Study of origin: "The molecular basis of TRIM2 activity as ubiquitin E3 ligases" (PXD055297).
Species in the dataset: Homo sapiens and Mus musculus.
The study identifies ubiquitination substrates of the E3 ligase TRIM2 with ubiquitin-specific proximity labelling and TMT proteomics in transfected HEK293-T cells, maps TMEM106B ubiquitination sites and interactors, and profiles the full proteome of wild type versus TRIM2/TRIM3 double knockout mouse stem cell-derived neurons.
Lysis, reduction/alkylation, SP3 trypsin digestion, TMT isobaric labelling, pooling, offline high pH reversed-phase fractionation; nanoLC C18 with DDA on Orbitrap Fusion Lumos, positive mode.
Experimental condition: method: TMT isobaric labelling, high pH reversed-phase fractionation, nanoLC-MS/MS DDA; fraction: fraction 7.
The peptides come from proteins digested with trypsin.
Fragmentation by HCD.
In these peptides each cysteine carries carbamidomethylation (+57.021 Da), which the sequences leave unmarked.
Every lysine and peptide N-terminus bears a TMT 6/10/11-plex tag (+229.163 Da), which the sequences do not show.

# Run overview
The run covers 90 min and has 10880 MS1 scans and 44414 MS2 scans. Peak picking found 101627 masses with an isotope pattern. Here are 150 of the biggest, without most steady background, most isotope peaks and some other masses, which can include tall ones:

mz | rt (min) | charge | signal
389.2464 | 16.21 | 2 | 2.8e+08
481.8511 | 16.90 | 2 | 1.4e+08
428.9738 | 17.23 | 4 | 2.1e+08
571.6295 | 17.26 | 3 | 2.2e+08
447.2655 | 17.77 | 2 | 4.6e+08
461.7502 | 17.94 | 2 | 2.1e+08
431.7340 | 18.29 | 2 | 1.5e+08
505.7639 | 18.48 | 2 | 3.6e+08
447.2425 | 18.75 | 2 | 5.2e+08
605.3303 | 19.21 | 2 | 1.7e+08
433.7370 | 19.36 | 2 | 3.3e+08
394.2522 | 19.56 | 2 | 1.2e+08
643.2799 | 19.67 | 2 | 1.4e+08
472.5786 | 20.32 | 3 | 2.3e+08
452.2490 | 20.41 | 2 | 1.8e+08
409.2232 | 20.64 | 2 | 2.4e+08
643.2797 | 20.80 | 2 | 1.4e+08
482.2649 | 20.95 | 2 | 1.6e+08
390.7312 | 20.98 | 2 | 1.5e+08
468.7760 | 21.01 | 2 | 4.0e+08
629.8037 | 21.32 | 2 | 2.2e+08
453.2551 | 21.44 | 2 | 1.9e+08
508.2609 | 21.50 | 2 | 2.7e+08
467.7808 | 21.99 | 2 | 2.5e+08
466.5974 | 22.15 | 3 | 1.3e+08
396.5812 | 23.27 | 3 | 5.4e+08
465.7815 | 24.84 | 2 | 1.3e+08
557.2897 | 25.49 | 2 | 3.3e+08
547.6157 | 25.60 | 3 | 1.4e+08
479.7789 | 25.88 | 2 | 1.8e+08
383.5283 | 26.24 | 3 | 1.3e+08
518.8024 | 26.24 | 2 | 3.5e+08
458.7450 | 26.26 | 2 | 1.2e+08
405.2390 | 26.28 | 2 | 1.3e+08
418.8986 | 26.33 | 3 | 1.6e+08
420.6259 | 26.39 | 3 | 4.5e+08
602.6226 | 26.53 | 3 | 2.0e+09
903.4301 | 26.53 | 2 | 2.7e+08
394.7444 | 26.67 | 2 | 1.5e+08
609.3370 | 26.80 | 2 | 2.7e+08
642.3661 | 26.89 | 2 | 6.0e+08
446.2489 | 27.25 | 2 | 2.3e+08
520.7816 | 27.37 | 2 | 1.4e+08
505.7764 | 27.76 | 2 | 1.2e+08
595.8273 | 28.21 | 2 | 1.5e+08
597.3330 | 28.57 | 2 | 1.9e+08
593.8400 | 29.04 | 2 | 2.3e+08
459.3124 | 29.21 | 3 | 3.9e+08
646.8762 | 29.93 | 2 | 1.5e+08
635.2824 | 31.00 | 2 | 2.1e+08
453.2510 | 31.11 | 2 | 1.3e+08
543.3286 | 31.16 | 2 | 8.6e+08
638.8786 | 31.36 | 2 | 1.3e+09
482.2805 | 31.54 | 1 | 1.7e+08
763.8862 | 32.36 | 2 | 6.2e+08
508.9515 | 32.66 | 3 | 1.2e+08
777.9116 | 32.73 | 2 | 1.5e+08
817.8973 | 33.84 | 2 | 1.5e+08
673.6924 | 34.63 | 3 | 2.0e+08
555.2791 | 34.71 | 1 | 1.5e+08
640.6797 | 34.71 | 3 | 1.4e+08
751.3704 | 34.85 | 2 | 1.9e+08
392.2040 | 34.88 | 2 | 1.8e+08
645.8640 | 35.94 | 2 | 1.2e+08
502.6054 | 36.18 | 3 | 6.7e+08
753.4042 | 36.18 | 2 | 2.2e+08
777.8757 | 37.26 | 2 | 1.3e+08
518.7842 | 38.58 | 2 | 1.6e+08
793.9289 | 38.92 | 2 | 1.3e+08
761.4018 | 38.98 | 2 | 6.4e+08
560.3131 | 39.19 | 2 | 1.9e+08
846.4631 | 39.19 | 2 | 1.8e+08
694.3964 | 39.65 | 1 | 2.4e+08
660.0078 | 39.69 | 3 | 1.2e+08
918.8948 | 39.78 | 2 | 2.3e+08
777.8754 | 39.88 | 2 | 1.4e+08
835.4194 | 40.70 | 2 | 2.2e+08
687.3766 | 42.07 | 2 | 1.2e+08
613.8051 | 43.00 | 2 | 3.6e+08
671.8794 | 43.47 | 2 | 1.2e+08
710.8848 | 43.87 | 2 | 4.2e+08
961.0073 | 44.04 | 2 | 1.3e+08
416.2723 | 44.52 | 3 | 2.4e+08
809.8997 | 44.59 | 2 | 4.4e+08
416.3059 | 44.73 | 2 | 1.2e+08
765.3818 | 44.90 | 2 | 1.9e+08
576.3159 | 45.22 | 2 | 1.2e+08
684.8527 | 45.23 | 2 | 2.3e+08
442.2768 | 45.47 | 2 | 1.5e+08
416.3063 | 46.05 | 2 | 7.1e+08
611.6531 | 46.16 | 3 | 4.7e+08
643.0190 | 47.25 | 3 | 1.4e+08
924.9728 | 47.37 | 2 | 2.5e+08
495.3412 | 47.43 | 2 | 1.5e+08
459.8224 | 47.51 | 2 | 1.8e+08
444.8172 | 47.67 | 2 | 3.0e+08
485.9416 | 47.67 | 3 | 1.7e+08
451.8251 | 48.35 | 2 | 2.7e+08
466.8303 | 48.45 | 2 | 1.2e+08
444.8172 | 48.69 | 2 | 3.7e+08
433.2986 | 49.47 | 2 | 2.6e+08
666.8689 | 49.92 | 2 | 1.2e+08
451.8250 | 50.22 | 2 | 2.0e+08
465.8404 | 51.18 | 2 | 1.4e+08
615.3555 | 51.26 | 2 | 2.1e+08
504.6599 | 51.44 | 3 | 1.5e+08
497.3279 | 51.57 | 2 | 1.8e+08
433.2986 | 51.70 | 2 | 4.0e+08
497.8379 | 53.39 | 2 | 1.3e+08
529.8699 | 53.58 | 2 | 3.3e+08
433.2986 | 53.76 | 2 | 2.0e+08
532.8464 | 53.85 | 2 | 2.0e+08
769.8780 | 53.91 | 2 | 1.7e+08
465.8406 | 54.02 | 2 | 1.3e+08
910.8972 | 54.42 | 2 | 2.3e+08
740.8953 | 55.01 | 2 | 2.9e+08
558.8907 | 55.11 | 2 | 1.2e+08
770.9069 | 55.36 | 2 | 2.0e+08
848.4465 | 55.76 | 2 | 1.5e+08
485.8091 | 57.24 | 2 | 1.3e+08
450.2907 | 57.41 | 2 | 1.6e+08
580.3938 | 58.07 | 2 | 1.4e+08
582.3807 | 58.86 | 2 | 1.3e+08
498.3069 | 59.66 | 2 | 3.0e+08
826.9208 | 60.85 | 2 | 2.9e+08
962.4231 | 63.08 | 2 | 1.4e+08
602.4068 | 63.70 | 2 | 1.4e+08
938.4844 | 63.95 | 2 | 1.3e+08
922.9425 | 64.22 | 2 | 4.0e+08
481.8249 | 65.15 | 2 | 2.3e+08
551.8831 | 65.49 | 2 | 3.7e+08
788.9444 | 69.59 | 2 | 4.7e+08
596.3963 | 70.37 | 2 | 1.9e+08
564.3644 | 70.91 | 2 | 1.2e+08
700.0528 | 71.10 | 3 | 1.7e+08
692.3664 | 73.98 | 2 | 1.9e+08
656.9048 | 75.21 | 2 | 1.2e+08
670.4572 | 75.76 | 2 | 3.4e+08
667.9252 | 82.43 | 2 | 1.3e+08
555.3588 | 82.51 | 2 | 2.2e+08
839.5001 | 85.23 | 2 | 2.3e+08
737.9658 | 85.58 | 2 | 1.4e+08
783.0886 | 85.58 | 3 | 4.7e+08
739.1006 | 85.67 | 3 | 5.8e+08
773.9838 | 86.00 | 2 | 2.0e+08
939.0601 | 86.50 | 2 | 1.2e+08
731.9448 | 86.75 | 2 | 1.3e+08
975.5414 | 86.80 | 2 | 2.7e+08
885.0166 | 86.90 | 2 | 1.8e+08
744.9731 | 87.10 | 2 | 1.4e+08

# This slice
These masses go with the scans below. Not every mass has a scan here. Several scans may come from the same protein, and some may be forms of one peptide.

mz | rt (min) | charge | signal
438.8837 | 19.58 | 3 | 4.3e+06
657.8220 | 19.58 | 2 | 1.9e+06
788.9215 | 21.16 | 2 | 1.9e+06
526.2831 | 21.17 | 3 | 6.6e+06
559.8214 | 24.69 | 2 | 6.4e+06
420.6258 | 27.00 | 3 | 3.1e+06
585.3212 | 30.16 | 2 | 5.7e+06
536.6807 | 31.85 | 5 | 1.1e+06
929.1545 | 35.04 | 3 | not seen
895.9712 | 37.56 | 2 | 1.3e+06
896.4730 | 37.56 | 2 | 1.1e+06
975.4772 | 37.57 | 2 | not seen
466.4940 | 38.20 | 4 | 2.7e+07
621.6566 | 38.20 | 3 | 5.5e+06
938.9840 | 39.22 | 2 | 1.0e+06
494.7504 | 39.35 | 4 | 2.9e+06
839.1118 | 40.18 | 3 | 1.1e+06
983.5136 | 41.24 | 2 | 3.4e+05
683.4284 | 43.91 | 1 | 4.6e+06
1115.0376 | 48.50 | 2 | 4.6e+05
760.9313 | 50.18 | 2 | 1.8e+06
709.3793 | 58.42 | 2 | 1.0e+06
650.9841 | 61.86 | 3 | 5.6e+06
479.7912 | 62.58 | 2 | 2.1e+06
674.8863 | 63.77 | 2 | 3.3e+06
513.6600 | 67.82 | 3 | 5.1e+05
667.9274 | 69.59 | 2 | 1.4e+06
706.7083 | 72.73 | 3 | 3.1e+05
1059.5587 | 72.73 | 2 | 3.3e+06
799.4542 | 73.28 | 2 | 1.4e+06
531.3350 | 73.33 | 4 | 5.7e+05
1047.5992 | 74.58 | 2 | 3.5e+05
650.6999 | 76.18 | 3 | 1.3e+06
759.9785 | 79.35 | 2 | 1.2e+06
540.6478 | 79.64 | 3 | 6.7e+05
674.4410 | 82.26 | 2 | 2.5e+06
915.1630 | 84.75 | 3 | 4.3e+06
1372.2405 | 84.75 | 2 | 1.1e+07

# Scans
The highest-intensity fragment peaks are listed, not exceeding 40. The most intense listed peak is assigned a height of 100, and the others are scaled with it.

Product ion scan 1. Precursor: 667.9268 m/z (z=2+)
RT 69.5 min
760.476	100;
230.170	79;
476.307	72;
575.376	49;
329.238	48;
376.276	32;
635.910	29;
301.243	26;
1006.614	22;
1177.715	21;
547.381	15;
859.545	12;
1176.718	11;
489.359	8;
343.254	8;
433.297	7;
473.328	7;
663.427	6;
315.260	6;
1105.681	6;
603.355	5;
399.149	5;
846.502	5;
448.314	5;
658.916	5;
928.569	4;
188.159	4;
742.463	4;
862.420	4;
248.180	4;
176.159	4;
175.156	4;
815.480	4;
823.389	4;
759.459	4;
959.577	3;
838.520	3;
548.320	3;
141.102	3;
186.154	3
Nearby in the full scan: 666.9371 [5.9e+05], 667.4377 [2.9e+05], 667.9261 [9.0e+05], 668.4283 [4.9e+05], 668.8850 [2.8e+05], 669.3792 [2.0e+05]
Peaks accounted for:
230.170  whole tag
301.243  a1
329.238  b1
376.276  y1
448.314  a2
476.307  b2
489.359  y2
547.381  a3
575.376  b3
658.916  parent-H2O 2+
663.427  y4
742.463  y5-H2O
759.459  b5
760.476  y5
859.545  y6
959.577  b7
1006.614  y7
Rank 1: VFVPSSLK
Certainty: secure, 99%
Close rivals: none found
Protein: Rearranged L-myc fusion sequence (Rlf, A2A7F4)

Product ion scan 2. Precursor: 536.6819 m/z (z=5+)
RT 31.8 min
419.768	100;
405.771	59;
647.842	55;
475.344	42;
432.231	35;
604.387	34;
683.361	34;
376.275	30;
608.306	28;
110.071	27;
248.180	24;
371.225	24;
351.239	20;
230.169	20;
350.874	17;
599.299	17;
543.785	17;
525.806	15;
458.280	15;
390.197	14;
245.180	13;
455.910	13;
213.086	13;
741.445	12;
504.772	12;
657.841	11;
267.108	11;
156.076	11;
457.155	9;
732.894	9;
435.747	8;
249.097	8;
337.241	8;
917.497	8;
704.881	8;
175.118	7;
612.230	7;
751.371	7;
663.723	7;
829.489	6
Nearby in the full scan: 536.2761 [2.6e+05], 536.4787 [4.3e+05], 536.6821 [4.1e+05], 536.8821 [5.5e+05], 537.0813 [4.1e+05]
Peaks accounted for:
110.071  H immonium
213.086  PD internal
230.169  whole tag
249.097  EH-H2O internal
267.108  EH internal
350.874  b5 3+
351.239  b2 2+
371.225  y4 2+
376.275  y1
419.768  b3 2+
432.231  b7 3+
435.747  y5 2+
455.910  b8 3+
457.155  PDED internal
475.344  y2
525.806  b5 2+
543.785  y7 2+
599.299  y8-H2O 2+
604.387  y3
608.306  y8 2+
647.842  b7 2+
657.841  y9 2+
683.361  b8 2+
732.894  b9 2+
741.445  y4
Rank 1: NKHPDEDAVESEEHEVK
Certainty: secure, 99%
Close rivals: none found
Protein: Serine/threonine-protein phosphatase 4 regulatory subunit 2 (Ppp4r2, Q0VGB7)

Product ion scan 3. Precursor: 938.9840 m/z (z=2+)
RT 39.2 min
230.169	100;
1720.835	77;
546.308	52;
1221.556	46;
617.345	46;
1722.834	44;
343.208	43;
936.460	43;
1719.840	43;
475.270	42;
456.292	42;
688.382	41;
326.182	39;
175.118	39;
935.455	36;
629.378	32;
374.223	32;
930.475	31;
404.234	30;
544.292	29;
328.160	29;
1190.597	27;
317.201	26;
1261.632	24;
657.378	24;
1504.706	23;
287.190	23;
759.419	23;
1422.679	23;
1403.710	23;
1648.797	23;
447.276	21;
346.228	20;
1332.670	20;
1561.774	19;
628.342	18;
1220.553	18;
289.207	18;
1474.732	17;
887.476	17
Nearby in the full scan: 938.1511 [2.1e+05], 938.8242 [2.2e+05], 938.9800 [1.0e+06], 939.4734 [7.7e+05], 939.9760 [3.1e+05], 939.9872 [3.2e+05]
Peaks accounted for:
175.118  y1
230.169  whole tag
289.207  a1
317.201  b1
326.182  y3-NH3
328.160  AQQ internal
343.208  y3
404.234  b2
447.276  a3
456.292  y4
475.270  b3
546.308  b4
617.345  b5
688.382  b6
759.419  b7
887.476  b8
930.475  parent-NH3 2+
Rank 1: SSAAAAAQQGGYEIPAR
Certainty: secure, 99%
Close rivals: none found
Protein: Kinesin light chain 1 (KLC1, Q07866, Homo sapiens)

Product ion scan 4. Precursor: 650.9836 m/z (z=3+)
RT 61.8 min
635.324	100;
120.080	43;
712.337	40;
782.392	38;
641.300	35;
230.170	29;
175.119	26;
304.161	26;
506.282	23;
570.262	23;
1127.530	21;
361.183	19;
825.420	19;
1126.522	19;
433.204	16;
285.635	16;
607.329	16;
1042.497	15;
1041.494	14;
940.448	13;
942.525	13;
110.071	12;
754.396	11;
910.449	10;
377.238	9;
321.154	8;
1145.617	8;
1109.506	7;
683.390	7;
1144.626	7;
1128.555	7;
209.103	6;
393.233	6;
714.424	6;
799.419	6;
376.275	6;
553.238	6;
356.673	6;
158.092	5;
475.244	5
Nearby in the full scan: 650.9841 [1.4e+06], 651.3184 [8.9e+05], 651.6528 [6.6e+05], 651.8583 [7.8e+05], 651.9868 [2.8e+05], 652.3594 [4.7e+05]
Peaks accounted for:
110.071  H immonium
120.080  F immonium
158.092  y1-NH3
175.119  y1
209.103  AH internal
230.170  whole tag
285.635  y4 2+
304.161  y2
321.154  y5 2+
356.673  y6 2+
377.238  b1
433.204  y3
506.282  b2
553.238  y4-NH3
570.262  y4
607.329  a3
635.324  b3
641.300  y5
712.337  y6
754.396  a4
782.392  b4
825.420  y7
910.449  b5
940.448  y8
1041.494  y9
1042.497  y9 M+1
1109.506  b7-NH3
1126.522  b7
1127.530  b7 M+1
Rank 1: FEEFQTDLAAHEER
Certainty: secure, 99%
Close rivals: none found
Protein: Spectrin alpha chain, non-erythrocytic 1 (Sptan1, P16546)

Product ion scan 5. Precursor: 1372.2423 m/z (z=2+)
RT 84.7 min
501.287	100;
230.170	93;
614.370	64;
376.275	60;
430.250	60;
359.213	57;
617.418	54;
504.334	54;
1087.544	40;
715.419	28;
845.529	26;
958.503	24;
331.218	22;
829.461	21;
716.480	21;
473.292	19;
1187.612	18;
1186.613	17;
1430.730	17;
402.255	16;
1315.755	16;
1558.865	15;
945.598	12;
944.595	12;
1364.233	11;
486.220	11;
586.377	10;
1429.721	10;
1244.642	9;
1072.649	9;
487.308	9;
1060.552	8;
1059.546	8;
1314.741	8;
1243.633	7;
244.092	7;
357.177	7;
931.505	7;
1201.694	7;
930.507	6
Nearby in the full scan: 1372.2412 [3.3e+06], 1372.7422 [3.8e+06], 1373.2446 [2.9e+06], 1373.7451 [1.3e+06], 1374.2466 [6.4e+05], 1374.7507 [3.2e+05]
Peaks accounted for:
230.170  whole tag
244.092  NE internal
331.218  a1
357.177  EQV internal
359.213  b1
376.275  y1
402.255  a2
430.250  b2
473.292  a3
486.220  DLEQ internal
487.308  y2-NH3
501.287  b3
504.334  y2
586.377  a4
614.370  b4
617.418  y3
715.419  b5
716.480  y4
829.461  b6
845.529  y5
930.507  a7
931.505  a7 M+1
944.595  y6
945.598  y6 M+1
958.503  b7
1059.546  a8
1060.552  a8 M+1
1072.649  y7
1087.544  b8
1186.613  b9
1187.612  b9 M+1
1201.694  y8
1243.633  b10
1244.642  b10 M+1
Rank 1: EAALTNEEVGADLEQVEVLQK
Certainty: secure, 99%
Close rivals: none found
Protein: Spectrin alpha chain, non-erythrocytic 1 (Sptan1, P16546)

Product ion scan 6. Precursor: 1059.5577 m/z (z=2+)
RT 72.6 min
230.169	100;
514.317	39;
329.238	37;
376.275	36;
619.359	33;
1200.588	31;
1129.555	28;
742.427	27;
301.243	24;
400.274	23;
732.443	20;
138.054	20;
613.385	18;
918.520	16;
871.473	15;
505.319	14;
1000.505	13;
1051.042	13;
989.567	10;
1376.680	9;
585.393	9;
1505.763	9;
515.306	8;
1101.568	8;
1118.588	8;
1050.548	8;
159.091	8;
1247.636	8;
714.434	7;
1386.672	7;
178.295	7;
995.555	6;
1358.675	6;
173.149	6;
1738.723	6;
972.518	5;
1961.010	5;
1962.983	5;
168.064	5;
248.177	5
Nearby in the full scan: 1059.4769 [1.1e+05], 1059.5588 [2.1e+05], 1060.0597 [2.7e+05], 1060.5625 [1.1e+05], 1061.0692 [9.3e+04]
Peaks accounted for:
159.091  W immonium
230.169  whole tag
301.243  a1
329.238  b1
376.275  y1
400.274  b2
505.319  y2
514.317  b3
585.393  a4
613.385  b4
619.359  y3
714.434  y4-H2O
732.443  y4
742.427  b5
871.473  b6
918.520  y5
972.518  a7
989.567  y6
1000.505  b7
1050.548  parent-H2O 2+
1051.042  parent-NH3 2+
1101.568  y7-NH3
1118.588  y7
1129.555  b8
1200.588  b9
1247.636  y8
1358.675  y9-H2O
1376.680  y9
1386.672  b10
Rank 1: VANVEEEEAWINEK
Certainty: secure, 99%
Close rivals: none found
Protein: Spectrin alpha chain, non-erythrocytic 1 (Sptan1, P16546)

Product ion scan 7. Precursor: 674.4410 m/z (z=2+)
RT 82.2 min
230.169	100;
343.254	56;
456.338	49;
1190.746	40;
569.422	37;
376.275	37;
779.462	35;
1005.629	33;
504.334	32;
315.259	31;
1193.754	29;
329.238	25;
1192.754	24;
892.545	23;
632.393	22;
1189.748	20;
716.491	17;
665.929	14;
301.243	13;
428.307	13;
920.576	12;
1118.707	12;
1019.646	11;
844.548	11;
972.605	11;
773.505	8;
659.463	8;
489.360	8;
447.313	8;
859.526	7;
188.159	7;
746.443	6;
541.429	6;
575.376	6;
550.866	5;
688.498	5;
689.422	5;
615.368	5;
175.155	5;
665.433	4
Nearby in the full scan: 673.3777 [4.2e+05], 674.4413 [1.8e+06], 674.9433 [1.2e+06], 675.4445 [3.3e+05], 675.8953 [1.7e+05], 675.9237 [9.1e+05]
Peaks accounted for:
230.169  whole tag
301.243  a1
329.238  b1
376.275  y1
428.307  b2
489.360  y2
575.376  b3
659.463  y4
665.433  parent-H2O 2+
665.929  parent-NH3 2+
689.422  b4
746.443  b5
773.505  y5
859.526  b6
920.576  y6
972.605  b7
1019.646  y7
Rank 1: VVFNGLLK
Certainty: secure, 99%
Close rivals: none found
Protein: Protein kinase C epsilon type (Prkce, P16054)

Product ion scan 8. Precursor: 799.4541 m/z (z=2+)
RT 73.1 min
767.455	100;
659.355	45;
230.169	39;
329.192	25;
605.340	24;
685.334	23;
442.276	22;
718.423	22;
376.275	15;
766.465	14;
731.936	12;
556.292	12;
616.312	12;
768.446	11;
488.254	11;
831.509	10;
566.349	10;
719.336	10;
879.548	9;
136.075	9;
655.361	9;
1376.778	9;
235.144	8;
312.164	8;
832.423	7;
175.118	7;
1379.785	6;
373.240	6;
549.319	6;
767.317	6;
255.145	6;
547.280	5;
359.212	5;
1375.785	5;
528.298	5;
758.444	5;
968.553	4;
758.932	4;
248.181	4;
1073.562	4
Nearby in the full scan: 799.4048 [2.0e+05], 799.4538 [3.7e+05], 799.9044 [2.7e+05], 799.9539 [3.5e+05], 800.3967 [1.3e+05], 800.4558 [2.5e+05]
Peaks accounted for:
230.169  whole tag
376.275  y1
549.319  y2-NH3
556.292  b3-CH4SO
566.349  y2
655.361  b4-CH4SO
766.465  y4
767.455  parent-CH4SO 2+
768.446  b5-CH4SO
879.548  y5
Rank 1: M(ox)NEVISLW(kyn)K
Certainty: uncertain, 40%
Close rivals: none found
Protein: Spectrin alpha chain, non-erythrocytic 1 (Sptan1, P16546), if the peptide is right

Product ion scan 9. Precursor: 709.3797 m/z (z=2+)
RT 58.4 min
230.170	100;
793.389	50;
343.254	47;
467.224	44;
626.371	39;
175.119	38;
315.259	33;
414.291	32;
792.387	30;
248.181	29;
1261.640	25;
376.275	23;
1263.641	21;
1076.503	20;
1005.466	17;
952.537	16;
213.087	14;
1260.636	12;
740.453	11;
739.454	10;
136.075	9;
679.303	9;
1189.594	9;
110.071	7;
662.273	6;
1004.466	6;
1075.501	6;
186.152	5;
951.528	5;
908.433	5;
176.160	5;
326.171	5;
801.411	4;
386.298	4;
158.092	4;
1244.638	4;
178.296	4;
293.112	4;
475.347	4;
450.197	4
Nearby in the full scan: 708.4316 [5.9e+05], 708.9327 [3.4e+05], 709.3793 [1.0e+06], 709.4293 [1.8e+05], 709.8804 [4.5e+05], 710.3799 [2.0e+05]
Peaks accounted for:
136.075  Y immonium
158.092  y1-NH3
175.119  y1
213.087  PD internal
230.170  whole tag
293.112  YE internal
315.259  a1
326.171  PDL internal
343.254  b1
386.298  a2
414.291  b2
450.197  y3-NH3
467.224  y3
626.371  b4
662.273  y5-NH3
679.303  y5
739.454  b5
792.387  y6
951.528  b7
1004.466  y8
1075.501  y9
Rank 1: IAPDLPDYER
Certainty: secure, 99%
Close rivals: none found
Protein: DISP complex protein LRCH3 (Lrch3, Q8BVU0)

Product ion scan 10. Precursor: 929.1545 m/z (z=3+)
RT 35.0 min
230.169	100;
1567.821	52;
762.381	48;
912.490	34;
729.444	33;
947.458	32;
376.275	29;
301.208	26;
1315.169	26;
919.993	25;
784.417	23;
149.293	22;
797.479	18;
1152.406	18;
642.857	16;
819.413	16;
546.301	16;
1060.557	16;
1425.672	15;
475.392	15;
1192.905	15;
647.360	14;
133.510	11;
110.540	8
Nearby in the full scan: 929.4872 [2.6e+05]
Peaks accounted for:
230.169  whole tag
301.208  b1
376.275  y1
546.301  b4
642.857  y10 2+
647.360  b5
729.444  y5
762.381  b6
784.417  y13 2+
819.413  b7
919.993  y16 2+
947.458  b8
1060.557  b9
1567.821  y13
Rank 1: ASSATDGQLASPGENGEVRPGQAK
Certainty: probable, 90%
Close rivals: none found
Protein: Protein kinase C epsilon type (Prkce, P16054)

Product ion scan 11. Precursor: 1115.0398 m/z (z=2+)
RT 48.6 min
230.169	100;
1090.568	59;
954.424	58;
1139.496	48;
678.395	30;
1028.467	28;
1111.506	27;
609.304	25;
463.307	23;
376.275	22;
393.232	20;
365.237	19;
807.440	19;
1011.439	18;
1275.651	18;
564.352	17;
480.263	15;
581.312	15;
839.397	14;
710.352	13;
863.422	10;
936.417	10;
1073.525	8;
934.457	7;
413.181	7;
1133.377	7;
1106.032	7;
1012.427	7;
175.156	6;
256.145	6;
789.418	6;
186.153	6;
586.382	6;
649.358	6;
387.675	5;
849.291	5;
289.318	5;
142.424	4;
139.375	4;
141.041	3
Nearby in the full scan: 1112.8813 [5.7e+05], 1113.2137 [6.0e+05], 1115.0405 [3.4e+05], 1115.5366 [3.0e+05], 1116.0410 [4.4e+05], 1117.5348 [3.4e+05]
Peaks accounted for:
230.169  whole tag
365.237  a1
376.275  y1
393.232  b1
413.181  PWE internal
463.307  y2
480.263  b2
564.352  y3
581.312  a3
609.304  b3
678.395  y4
710.352  b4
789.418  y5-H2O
807.440  y5
839.397  b5
936.417  b6-H2O
954.424  b6
1011.439  b7
1090.568  y7
1106.032  parent-H2O 2+
1111.506  a8
1139.496  b8
1275.651  y9
Rank 1: YSETEDGQPWENTSK
Certainty: secure, 99%
Close rivals: none found
Protein: Lymphocyte antigen 75 (Ly75, Q60767)

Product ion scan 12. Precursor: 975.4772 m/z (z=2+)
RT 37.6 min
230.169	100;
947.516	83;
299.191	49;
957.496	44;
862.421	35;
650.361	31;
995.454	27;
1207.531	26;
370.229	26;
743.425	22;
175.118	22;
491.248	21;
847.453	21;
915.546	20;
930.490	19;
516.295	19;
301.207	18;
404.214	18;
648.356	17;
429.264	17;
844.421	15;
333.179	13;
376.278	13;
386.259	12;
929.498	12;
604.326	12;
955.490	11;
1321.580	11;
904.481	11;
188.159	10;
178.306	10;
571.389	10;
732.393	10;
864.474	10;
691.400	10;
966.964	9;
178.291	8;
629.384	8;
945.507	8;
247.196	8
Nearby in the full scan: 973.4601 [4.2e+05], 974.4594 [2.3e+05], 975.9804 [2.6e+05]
Peaks accounted for:
175.118  y1
230.169  whole tag
301.207  b1
429.264  b2
516.295  b3
629.384  b4
743.425  b5
955.490  b7
966.964  parent-NH3 2+
995.454  y10
1207.531  y12
1321.580  y13
Rank 1: AQSLNPDASGSSCSLAR
Certainty: probable, 90%
Close rivals: none found
Protein: Voltage-gated inwardly rectifying potassium channel KCNH2 (Kcnh2, O35219)

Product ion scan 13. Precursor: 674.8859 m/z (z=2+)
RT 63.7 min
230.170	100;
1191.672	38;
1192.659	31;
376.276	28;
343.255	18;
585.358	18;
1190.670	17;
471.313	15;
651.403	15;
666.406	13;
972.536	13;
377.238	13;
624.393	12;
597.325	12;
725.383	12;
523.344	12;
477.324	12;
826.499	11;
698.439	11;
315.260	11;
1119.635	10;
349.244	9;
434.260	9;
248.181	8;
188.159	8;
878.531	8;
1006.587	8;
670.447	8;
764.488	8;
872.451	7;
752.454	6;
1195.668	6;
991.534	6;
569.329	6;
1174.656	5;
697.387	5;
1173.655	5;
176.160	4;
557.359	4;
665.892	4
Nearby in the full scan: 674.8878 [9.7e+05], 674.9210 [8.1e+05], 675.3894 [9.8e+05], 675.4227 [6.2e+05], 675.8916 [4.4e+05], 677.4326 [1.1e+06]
Peaks accounted for:
230.170  whole tag
349.244  a1
376.276  y1
377.238  b1
434.260  b2
477.324  y2
569.329  a3
597.325  b3
624.393  y3
697.387  a4
725.383  b4
752.454  y4
872.451  b5
972.536  y6
Rank 1: FGYQFTK
Certainty: secure, 99%
Close rivals: none found
Protein: Tropomodulin-2 (Tmod2, Q9JKK7)
Probably co-isolated: LQNIQFK/2 at m/z 674.92, with b2 471.313, y2 523.344, b3 585.358, y3 651.403, b4 698.439, y4 764.488, b5 826.499, y5 878.531, y6 1006.587

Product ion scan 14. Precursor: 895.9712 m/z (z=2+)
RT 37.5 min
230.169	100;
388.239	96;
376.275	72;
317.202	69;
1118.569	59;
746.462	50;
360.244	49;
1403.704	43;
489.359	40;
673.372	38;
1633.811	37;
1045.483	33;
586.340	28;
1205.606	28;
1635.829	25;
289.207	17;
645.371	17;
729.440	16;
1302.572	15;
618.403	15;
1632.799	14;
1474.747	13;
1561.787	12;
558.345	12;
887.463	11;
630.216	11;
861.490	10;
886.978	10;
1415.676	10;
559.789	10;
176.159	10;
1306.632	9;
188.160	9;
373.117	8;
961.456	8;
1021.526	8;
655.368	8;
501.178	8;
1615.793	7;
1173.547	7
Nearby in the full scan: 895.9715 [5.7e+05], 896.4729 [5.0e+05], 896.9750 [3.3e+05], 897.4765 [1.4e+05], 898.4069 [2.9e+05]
Peaks accounted for:
230.169  whole tag
289.207  a1
317.202  b1
360.244  a2
373.117  PCD internal
376.275  y1
388.239  b2
489.359  y2
501.178  PCDQ internal
558.345  a4
559.789  y7 2+
586.340  b4
618.403  y3
630.216  PCDQE internal
655.368  b5-H2O
673.372  b5
729.440  y4-NH3
746.462  y4
861.490  y5
887.463  parent-NH3 2+
1021.526  y6
1045.483  b8
1118.569  y7
1173.547  b9
1205.606  y8
1302.572  b10
1403.704  y10
1415.676  b11
1474.747  y11
Rank 1: SAPTSPCDQELK
Certainty: favoured, 65%
Close rivals: SAPTSPCDQEIK, outside chance, 35%
Protein: Protein kinase C epsilon type (Prkce, P16054)

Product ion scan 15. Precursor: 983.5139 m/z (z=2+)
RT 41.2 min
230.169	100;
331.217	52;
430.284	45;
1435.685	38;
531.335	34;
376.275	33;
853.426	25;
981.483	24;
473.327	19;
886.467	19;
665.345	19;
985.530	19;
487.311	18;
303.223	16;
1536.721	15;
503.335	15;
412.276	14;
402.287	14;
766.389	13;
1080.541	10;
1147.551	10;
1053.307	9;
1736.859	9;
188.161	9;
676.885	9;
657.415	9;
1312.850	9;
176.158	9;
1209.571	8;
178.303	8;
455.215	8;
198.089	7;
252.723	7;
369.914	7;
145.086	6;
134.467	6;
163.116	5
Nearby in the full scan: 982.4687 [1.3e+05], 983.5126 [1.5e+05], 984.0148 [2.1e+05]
Peaks accounted for:
230.169  whole tag
303.223  a1
331.217  b1
376.275  y1
402.287  a2
412.276  b2-H2O
430.284  b2
455.215  PEEV internal
487.311  y2-H2O
503.335  a3
531.335  b3
665.345  y3
766.389  y4
853.426  y5
886.467  b6
981.483  y6
985.530  b7
1080.541  y7
1209.571  y8
1435.685  y10
1536.721  y11
Rank 1: TVTPEEVQSTCEK
Certainty: secure, 99%
Close rivals: none found
Protein: Lymphocyte antigen 75 (Ly75, Q60767)

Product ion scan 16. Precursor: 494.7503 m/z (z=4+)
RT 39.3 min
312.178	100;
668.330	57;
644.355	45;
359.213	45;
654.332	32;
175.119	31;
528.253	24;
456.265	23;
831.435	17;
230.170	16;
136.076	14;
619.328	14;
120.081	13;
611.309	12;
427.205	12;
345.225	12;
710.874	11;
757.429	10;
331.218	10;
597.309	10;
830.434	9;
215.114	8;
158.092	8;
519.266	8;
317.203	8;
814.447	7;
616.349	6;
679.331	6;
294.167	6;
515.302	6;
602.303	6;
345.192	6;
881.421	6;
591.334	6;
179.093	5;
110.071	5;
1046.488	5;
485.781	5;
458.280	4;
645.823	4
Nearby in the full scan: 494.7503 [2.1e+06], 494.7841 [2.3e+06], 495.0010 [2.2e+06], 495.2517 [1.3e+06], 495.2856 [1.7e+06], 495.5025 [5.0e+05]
Peaks accounted for:
110.071  H immonium
120.081  F immonium
136.076  Y immonium
158.092  y1-NH3
175.119  y1
230.170  whole tag
294.167  y2-H2O
312.178  y2
331.218  a1
359.213  b1
427.205  y3
456.265  b2
519.266  b6 2+
528.253  y4
591.334  a3
602.303  b8-H2O 2+
611.309  b8 2+
619.328  b3
668.330  b9 2+
679.331  y11 2+
881.421  b5
Rank 1: EPYFDRPSNITDHR
Certainty: secure, 99%
Close rivals: none found
Protein: YLP motif-containing protein 1 (Ylpm1, D3YWX2)

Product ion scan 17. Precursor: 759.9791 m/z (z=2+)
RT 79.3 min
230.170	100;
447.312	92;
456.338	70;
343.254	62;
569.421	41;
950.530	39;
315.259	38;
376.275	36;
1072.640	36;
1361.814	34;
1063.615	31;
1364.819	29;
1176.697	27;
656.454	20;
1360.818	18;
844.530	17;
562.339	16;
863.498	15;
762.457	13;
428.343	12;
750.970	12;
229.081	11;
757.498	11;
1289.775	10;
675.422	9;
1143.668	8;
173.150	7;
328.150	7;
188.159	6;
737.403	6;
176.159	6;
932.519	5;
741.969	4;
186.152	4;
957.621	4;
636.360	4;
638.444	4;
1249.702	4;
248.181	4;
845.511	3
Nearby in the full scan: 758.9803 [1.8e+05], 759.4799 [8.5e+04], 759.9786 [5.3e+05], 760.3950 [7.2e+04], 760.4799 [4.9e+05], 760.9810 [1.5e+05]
Peaks accounted for:
230.170  whole tag
315.259  a1
343.254  b1
376.275  y1
428.343  a2
447.312  y2
456.338  b2
562.339  y3
569.421  b3
638.444  b4-H2O
656.454  b4
675.422  y4
750.970  parent-H2O 2+
757.498  b5
762.457  y5
844.530  b6
863.498  y6
932.519  y7-H2O
950.530  y7
957.621  b7
1063.615  y8
1072.640  b8
1143.668  b9
1176.697  y9
Rank 1: LLLSTSLDAK
Certainty: secure, 99%
Close rivals: none found
Protein: Integrator complex subunit 3 (Ints3, Q7TPD0)

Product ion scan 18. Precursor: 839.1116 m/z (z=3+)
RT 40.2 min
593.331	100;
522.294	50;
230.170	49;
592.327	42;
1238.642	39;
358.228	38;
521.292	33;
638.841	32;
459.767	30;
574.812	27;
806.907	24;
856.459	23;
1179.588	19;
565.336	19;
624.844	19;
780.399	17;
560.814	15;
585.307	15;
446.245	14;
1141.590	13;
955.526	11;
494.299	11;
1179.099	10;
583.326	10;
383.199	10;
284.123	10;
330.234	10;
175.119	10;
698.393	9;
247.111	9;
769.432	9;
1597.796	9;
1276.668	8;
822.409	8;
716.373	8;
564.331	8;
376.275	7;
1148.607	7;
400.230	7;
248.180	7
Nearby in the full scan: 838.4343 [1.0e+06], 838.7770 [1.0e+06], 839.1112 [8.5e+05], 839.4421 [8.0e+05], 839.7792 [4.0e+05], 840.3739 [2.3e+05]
Peaks accounted for:
175.119  y1
230.170  whole tag
284.123  PGE internal
383.199  y4-NH3
400.230  y4
446.245  b2
459.767  b4 2+
574.812  b6 2+
585.307  y6
638.841  b7 2+
698.393  y7
769.432  y8
780.399  b10 2+
856.459  y9
955.526  y10
1141.590  y12
1148.607  b6
1238.642  y13
1276.668  b7
Rank 1: TDKDTEQPGEVSALGQGPAR via the M+1 peak
Certainty: secure, 99%
Close rivals: none found
Protein: Voltage-gated inwardly rectifying potassium channel KCNH2 (Kcnh2, O35219)

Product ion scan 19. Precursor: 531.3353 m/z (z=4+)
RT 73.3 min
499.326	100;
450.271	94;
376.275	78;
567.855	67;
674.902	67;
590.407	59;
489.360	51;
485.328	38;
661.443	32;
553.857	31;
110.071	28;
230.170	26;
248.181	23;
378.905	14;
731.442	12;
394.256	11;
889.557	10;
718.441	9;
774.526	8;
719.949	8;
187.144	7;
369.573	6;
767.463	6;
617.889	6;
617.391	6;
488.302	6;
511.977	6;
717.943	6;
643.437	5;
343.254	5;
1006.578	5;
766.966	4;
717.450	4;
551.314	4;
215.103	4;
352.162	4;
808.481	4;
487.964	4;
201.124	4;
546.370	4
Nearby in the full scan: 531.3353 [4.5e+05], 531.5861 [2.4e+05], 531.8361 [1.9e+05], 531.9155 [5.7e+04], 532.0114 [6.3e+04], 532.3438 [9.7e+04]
Peaks accounted for: none made
Rank 1: unidentified

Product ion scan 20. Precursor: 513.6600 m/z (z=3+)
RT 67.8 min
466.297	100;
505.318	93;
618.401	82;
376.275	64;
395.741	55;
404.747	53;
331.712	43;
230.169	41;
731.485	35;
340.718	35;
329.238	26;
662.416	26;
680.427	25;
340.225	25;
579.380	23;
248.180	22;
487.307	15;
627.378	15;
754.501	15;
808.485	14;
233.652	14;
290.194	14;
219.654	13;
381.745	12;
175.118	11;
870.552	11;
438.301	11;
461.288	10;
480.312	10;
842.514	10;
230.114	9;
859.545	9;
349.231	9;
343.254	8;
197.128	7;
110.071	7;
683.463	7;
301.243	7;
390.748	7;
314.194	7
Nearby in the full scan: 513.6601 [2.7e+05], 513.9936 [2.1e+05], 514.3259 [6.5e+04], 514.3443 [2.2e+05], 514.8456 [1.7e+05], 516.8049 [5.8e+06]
Peaks accounted for:
110.071  H immonium
230.114  TQ internal
230.169  whole tag
233.652  b2 2+
290.194  b3 2+
301.243  a1
329.238  b1
331.712  b4-H2O 2+
340.718  b4 2+
376.275  y1
395.741  b5-H2O 2+
404.747  b5 2+
438.301  a2
461.288  b6 2+
466.297  b2
487.307  y2-H2O
505.318  y2
579.380  b3
618.401  y3
662.416  b4-H2O
680.427  b4
731.485  y4
808.485  b5
842.514  y5-NH3
859.545  y5
Rank 1: VHLTQLLEK
Certainty: secure, 99%
Close rivals: none found
Protein: Phytanoyl-CoA hydroxylase-interacting protein-like (Phyhipl, Q8BGT8)

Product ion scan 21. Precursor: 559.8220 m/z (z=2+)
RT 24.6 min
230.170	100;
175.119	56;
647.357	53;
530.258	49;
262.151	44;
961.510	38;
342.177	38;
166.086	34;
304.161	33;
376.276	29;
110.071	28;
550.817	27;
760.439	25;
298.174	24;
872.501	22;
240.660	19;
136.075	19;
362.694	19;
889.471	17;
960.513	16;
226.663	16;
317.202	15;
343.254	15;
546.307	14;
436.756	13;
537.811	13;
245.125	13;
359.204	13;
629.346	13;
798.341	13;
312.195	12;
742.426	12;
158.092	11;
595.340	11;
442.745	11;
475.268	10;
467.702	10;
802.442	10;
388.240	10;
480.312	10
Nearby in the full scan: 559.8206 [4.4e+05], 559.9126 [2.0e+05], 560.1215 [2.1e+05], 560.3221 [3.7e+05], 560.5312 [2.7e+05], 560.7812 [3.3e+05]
Peaks accounted for:
158.092  y1-NH3
175.119  y1
230.170  whole tag
245.125  y2-NH3
262.151  y2
298.174  LPS internal
317.202  b1
342.177  y3-NH3
359.204  y3
388.240  b2
475.268  b3
546.307  b4
550.817  parent-H2O 2+
629.346  b5-H2O
647.357  b5
742.426  b6-H2O
760.439  b6
802.442  y8
Rank 1: SASATLPSR
Certainty: secure, 99%
Close rivals: none found
Protein: Ribosomal oxygenase 1 (Riox1, Q9JJF3)

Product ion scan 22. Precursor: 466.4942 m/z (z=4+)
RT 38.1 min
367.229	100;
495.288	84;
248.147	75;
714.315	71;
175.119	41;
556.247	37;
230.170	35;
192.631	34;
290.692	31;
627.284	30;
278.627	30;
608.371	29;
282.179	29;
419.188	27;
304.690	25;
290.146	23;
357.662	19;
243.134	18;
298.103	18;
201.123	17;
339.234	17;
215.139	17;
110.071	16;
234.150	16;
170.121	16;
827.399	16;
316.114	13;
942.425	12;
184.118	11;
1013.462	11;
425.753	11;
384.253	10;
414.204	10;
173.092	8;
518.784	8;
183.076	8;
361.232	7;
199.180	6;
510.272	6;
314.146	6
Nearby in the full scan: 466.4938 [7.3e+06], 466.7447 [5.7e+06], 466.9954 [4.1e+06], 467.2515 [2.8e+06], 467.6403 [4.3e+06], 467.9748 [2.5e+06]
Peaks accounted for:
110.071  H immonium
175.119  y1
184.118  b1 2+
201.123  IS internal
215.139  LE-CO internal
230.170  whole tag
243.134  LE internal
248.147  b2 2+
278.627  y4 2+
290.146  y2
298.103  EAD-H2O internal
304.690  b3 2+
314.146  y5 2+
316.114  EAD internal
339.234  a1
357.662  y6 2+
361.232  b4 2+
367.229  b1
414.204  y7 2+
419.188  y3
425.753  b5 2+
495.288  b2
510.272  b7-NH3 2+
518.784  b7 2+
556.247  y4
608.371  b3
627.284  y5
714.315  y6
827.399  y7
942.425  y8
1013.462  y9
Rank 1: HQLLEADISAHEDR
Certainty: secure, 99%
Close rivals: none found
Protein: Spectrin alpha chain, non-erythrocytic 1 (Sptan1, P16546)

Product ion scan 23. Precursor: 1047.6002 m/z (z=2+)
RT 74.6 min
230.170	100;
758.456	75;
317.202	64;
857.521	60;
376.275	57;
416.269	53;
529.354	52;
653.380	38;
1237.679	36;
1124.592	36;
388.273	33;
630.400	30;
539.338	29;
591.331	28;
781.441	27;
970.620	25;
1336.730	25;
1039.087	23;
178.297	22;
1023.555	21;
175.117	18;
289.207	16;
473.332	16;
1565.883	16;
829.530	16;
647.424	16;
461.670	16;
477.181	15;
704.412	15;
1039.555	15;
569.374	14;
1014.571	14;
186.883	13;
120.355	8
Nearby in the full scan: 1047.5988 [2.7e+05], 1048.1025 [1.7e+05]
Peaks accounted for:
230.170  whole tag
289.207  a1
317.202  b1
376.275  y1
388.273  a2
416.269  b2
529.354  b3
539.338  y2
630.400  b4
653.380  y3
758.456  b5
781.441  y4
829.530  a6
857.521  b6
970.620  b7
1023.555  y6
1039.087  parent-NH3 2+
1124.592  y7
1237.679  y8
1336.730  y9
Rank 1: SVLTQVLTNQQNYK
Certainty: secure, 99%
Close rivals: none found
Protein: E3 ubiquitin-protein ligase UBR3 (Ubr3, Q5U430)

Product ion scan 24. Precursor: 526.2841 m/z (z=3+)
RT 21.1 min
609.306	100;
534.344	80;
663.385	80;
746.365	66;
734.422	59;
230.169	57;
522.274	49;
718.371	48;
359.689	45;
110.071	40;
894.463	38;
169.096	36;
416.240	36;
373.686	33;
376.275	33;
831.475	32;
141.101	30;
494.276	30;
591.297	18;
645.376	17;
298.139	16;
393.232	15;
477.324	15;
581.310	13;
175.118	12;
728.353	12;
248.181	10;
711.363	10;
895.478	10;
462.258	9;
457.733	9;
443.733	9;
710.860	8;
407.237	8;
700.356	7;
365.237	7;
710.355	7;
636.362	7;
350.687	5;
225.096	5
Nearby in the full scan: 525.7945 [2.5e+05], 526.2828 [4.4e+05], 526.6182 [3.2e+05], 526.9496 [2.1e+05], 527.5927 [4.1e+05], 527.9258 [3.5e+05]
Peaks accounted for:
110.071  H immonium
141.101  PA-CO internal
169.096  PA internal
225.096  SH internal
230.169  whole tag
298.139  PAE internal
365.237  a1
373.686  b4 2+
376.275  y1
393.232  b1
407.237  y6-H2O 2+
416.240  y6 2+
457.733  b6 2+
477.324  y2
494.276  a2
522.274  b2
534.344  y3
581.310  a3
591.297  b3-H2O
609.306  b3
645.376  y4-H2O
663.385  y4
718.371  a4
728.353  b4-H2O
734.422  y5
746.365  b4
831.475  y6
Rank 1: YESHPAEGTK
Certainty: secure, 99%
Close rivals: none found
Protein: YLP motif-containing protein 1 (Ylpm1, D3YWX2)

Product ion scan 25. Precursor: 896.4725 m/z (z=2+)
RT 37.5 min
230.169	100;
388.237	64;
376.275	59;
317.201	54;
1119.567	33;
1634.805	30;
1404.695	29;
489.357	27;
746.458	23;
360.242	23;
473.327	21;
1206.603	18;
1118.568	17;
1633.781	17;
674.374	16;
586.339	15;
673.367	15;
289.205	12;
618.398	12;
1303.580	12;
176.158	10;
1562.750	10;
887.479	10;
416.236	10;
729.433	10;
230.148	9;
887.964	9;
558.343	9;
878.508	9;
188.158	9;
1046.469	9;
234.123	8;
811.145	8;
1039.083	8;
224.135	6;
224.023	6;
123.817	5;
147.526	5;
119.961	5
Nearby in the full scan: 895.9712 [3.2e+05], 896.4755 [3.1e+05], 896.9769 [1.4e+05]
Peaks accounted for:
230.169  whole tag
289.205  a1
317.201  b1
360.242  a2
376.275  y1
388.237  b2
489.357  y2
558.343  a4
586.339  b4
618.398  y3
673.367  b5
674.374  b5 M+1
729.433  y4-NH3
746.458  y4
1118.568  y7
1119.567  y7 M+1
Rank 1: SAPTSPCDQELK via the M+1 peak
Certainty: probable, 90%
Close rivals: SAPTSPCDQEIK via the M+1 peak, outside chance, 10%
Protein: Protein kinase C epsilon type (Prkce, P16054)

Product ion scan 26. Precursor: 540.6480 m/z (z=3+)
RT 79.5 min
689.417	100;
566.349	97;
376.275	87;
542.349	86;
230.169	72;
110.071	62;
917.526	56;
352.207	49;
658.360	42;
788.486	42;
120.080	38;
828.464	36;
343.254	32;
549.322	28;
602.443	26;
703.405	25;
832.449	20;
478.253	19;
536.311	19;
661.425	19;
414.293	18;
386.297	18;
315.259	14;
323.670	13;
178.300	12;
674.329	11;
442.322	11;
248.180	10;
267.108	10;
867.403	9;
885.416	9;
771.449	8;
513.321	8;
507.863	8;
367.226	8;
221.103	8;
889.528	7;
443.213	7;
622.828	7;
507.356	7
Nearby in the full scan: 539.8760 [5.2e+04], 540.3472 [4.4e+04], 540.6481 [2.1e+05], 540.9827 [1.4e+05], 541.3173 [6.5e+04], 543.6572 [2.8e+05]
Peaks accounted for:
110.071  H immonium
120.080  F immonium
230.169  whole tag
267.108  EH internal
315.259  a1
343.254  b1
352.207  y3 2+
376.275  y1
386.297  a2
414.293  b2
542.349  b3
549.322  y2-NH3
566.349  y2
622.828  b8 2+
661.425  a4
689.417  b4
703.405  y3
788.486  b5
832.449  y4
889.528  a6
917.526  b6
Rank 1: LAQFVEHW(kyn)K
Certainty: probable, 90%
Close rivals: none found
Protein: Spectrin alpha chain, non-erythrocytic 1 (Sptan1, P16546)

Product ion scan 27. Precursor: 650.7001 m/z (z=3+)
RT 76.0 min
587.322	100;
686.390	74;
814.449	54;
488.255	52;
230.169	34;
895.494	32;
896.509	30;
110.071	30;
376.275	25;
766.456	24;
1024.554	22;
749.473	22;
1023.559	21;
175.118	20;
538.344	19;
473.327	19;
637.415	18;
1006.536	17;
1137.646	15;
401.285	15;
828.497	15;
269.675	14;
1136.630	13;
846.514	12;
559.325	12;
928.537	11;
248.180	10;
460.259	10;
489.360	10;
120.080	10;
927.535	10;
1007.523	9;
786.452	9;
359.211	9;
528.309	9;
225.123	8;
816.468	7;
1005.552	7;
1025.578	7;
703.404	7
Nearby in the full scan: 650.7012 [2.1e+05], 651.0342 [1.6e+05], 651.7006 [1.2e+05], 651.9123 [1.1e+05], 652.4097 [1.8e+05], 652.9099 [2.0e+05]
Peaks accounted for:
110.071  H immonium
175.118  y1
230.169  whole tag
269.675  y4 2+
359.211  b1
401.285  y3
460.259  a2
488.255  b2
538.344  y4
559.325  a3
587.322  b3
637.415  y5
686.390  b4
766.456  y6
786.452  a5
814.449  b5
895.494  y7
927.535  b6
928.537  b6 M+1
1005.552  y8-H2O
1006.536  y8-NH3
1023.559  y8
1024.554  y8 M+1
1136.630  y9
Rank 1: EEVVQLQEEVHLLR
Certainty: secure, 99%
Close rivals: none found
Protein: Kazrin (Kazn, Q69ZS8)

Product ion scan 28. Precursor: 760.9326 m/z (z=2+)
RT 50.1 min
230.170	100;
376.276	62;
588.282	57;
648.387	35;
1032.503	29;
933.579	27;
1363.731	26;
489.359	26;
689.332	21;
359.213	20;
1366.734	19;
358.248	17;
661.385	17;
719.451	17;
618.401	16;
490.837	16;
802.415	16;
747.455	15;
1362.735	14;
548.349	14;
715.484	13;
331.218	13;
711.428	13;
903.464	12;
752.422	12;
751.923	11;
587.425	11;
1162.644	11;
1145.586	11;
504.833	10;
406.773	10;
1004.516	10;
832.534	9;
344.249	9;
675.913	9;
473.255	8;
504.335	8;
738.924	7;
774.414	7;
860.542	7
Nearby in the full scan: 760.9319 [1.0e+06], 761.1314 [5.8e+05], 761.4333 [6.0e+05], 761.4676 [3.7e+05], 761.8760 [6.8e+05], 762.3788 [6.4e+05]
Peaks accounted for:
230.170  whole tag
331.218  a1
359.213  b1
376.276  y1
473.255  b2
489.359  y2
588.282  b3
618.401  y3
689.332  b4
719.451  y4
751.923  parent-H2O 2+
752.422  parent-NH3 2+
774.414  a5
802.415  b5
832.534  y5
903.464  b6
933.579  y6
1004.516  a7
1032.503  b7
1145.586  b8
1162.644  y8
Rank 1: ENDTLTEIK
Certainty: secure, 99%
Close rivals: none found
Protein: Tropomodulin-2 (Tmod2, Q9JKK7)

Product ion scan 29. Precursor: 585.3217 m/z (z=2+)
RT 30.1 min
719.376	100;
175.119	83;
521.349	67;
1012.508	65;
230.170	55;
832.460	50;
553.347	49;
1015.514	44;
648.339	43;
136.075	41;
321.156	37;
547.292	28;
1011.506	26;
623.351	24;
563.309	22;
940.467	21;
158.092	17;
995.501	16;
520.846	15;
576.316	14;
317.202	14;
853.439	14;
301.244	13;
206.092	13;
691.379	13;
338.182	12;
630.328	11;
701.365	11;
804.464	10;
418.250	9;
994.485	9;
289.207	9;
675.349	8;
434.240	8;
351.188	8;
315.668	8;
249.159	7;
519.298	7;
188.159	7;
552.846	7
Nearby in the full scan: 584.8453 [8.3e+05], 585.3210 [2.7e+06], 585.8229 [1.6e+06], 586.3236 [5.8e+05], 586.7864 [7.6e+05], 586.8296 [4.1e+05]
Peaks accounted for:
136.075  Y immonium
158.092  y1-NH3
175.119  y1
230.170  whole tag
289.207  a1
317.202  b1
321.156  y2-NH3
338.182  y2
418.250  b2
434.240  y3-NH3
519.298  a3
547.292  b3
576.316  parent-H2O 2+
623.351  y5
630.328  b4-H2O
648.339  b4
691.379  a5
701.365  b5-H2O
719.376  b5
804.464  a6
832.460  b6
853.439  y7
Rank 1: STETALYR
Certainty: secure, 99%
Close rivals: none found
Protein: Peptidyl-prolyl cis-trans isomerase FKBP8 (Fkbp8, O35465)

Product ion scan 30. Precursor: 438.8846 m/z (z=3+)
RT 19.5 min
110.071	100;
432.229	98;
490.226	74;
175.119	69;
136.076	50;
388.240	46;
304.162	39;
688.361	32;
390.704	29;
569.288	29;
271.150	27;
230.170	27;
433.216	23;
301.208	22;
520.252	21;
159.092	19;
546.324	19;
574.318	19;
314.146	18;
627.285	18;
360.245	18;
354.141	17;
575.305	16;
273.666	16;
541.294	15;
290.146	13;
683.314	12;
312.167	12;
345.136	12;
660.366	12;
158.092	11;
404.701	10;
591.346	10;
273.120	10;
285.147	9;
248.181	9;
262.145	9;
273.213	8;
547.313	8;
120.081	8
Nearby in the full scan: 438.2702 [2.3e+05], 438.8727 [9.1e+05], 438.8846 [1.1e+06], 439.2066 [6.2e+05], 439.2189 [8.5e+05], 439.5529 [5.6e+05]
Peaks accounted for:
110.071  H immonium
158.092  y1-NH3
159.092  W immonium
175.119  y1
230.170  whole tag
273.213  a1
301.208  b1
304.162  y2
314.146  y5 2+
360.245  a2
388.240  b2
404.701  b5-NH3 2+
490.226  y4
546.324  a3
574.318  b3
627.285  y5
660.366  a4
688.361  b4
Rank 1: ASWNHGEER
Certainty: secure, 99%
Close rivals: none found
Protein: YLP motif-containing protein 1 (Ylpm1, D3YWX2)

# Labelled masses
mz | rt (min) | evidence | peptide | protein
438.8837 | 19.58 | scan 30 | ASWNHGEER | Ylpm1
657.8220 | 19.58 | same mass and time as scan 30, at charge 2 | ASWNHGEER | Ylpm1
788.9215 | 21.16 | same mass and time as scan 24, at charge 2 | YESHPAEGTK | Ylpm1
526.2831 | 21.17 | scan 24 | YESHPAEGTK | Ylpm1
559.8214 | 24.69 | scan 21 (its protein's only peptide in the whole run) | SASATLPSR | Riox1 (rests on one peptide)
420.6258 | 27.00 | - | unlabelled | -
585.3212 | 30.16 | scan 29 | STETALYR | Fkbp8
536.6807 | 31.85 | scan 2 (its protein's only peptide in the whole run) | NKHPDEDAVESEEHEVK | Ppp4r2 (rests on one peptide)
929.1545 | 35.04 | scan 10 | ASSATDGQLASPGENGEVRPGQAK | Prkce
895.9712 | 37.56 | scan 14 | SAPTSPCDQELK (I or L uncertain) | Prkce
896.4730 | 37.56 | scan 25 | SAPTSPCDQELK via the M+1 peak | Prkce
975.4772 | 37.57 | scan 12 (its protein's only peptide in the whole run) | AQSLNPDASGSSCSLAR | Kcnh2 (rests on one peptide)
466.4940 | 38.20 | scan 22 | HQLLEADISAHEDR | Sptan1
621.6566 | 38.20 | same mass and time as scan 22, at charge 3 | HQLLEADISAHEDR | Sptan1
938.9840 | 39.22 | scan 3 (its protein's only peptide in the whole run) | SSAAAAAQQGGYEIPAR | KLC1 (rests on one peptide)
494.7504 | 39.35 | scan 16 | EPYFDRPSNITDHR | Ylpm1
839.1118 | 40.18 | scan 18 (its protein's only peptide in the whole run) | TDKDTEQPGEVSALGQGPAR via the M+1 peak | Kcnh2 (rests on one peptide)
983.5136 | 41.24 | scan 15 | TVTPEEVQSTCEK | Ly75
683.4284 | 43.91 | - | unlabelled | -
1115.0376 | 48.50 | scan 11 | YSETEDGQPWENTSK | Ly75
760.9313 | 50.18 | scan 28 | ENDTLTEIK | Tmod2
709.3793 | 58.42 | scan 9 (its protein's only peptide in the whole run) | IAPDLPDYER | Lrch3 (rests on one peptide)
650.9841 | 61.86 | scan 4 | FEEFQTDLAAHEER | Sptan1
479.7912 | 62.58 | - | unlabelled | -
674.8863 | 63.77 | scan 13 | FGYQFTK | Tmod2
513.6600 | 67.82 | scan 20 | VHLTQLLEK | Phyhipl
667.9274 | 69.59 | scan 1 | VFVPSSLK | Rlf
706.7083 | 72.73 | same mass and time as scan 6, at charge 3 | VANVEEEEAWINEK | Sptan1
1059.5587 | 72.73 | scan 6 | VANVEEEEAWINEK | Sptan1
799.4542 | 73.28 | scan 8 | M(ox)NEVISLW(kyn)K (only a guess) | Sptan1, if the peptide is right
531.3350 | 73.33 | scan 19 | unlabelled | -
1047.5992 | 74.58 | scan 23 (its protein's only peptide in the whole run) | SVLTQVLTNQQNYK | Ubr3 (rests on one peptide)
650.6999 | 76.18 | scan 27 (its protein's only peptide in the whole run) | EEVVQLQEEVHLLR | Kazn (rests on one peptide)
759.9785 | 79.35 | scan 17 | LLLSTSLDAK | Ints3
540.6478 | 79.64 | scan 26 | LAQFVEHW(kyn)K | Sptan1
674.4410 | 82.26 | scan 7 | VVFNGLLK | Prkce
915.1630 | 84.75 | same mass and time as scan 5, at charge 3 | EAALTNEEVGADLEQVEVLQK | Sptan1
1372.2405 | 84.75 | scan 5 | EAALTNEEVGADLEQVEVLQK | Sptan1

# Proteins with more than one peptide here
- Scans 4, 5, 6, 22 and 26: 5 peptides of Spectrin alpha chain, non-erythrocytic 1 (Sptan1, P16546). These scans cover residues 191-204, 1111-1131, 1700-1713, 1845-1853 and 1876-1889 of its 2472 residues. Scan 8 may belong here too.
- Scans 7, 10, 14 and 25: 3 peptides of Protein kinase C epsilon type (Prkce, P16054). These scans cover residues 2-9, 346-357 and 378-401 of its 737 residues.
- Scans 11 and 15: 2 peptides of Lymphocyte antigen 75 (Ly75, Q60767). These scans cover residues 1093-1107 and 1268-1280 of its 1723 residues.
- Scans 12 and 18: 2 peptides of Voltage-gated inwardly rectifying potassium channel KCNH2 (Kcnh2, O35219). These scans cover residues 255-271 and 897-916 of its 1162 residues.
- Scans 13 and 28: 2 peptides of Tropomodulin-2 (Tmod2, Q9JKK7). These scans cover residues 280-288 and 317-323 of its 351 residues.
- Scans 16, 24 and 30: 3 peptides of YLP motif-containing protein 1 (Ylpm1, D3YWX2). These scans cover residues 792-801, 1186-1194 and 1688-1701 of its 2139 residues.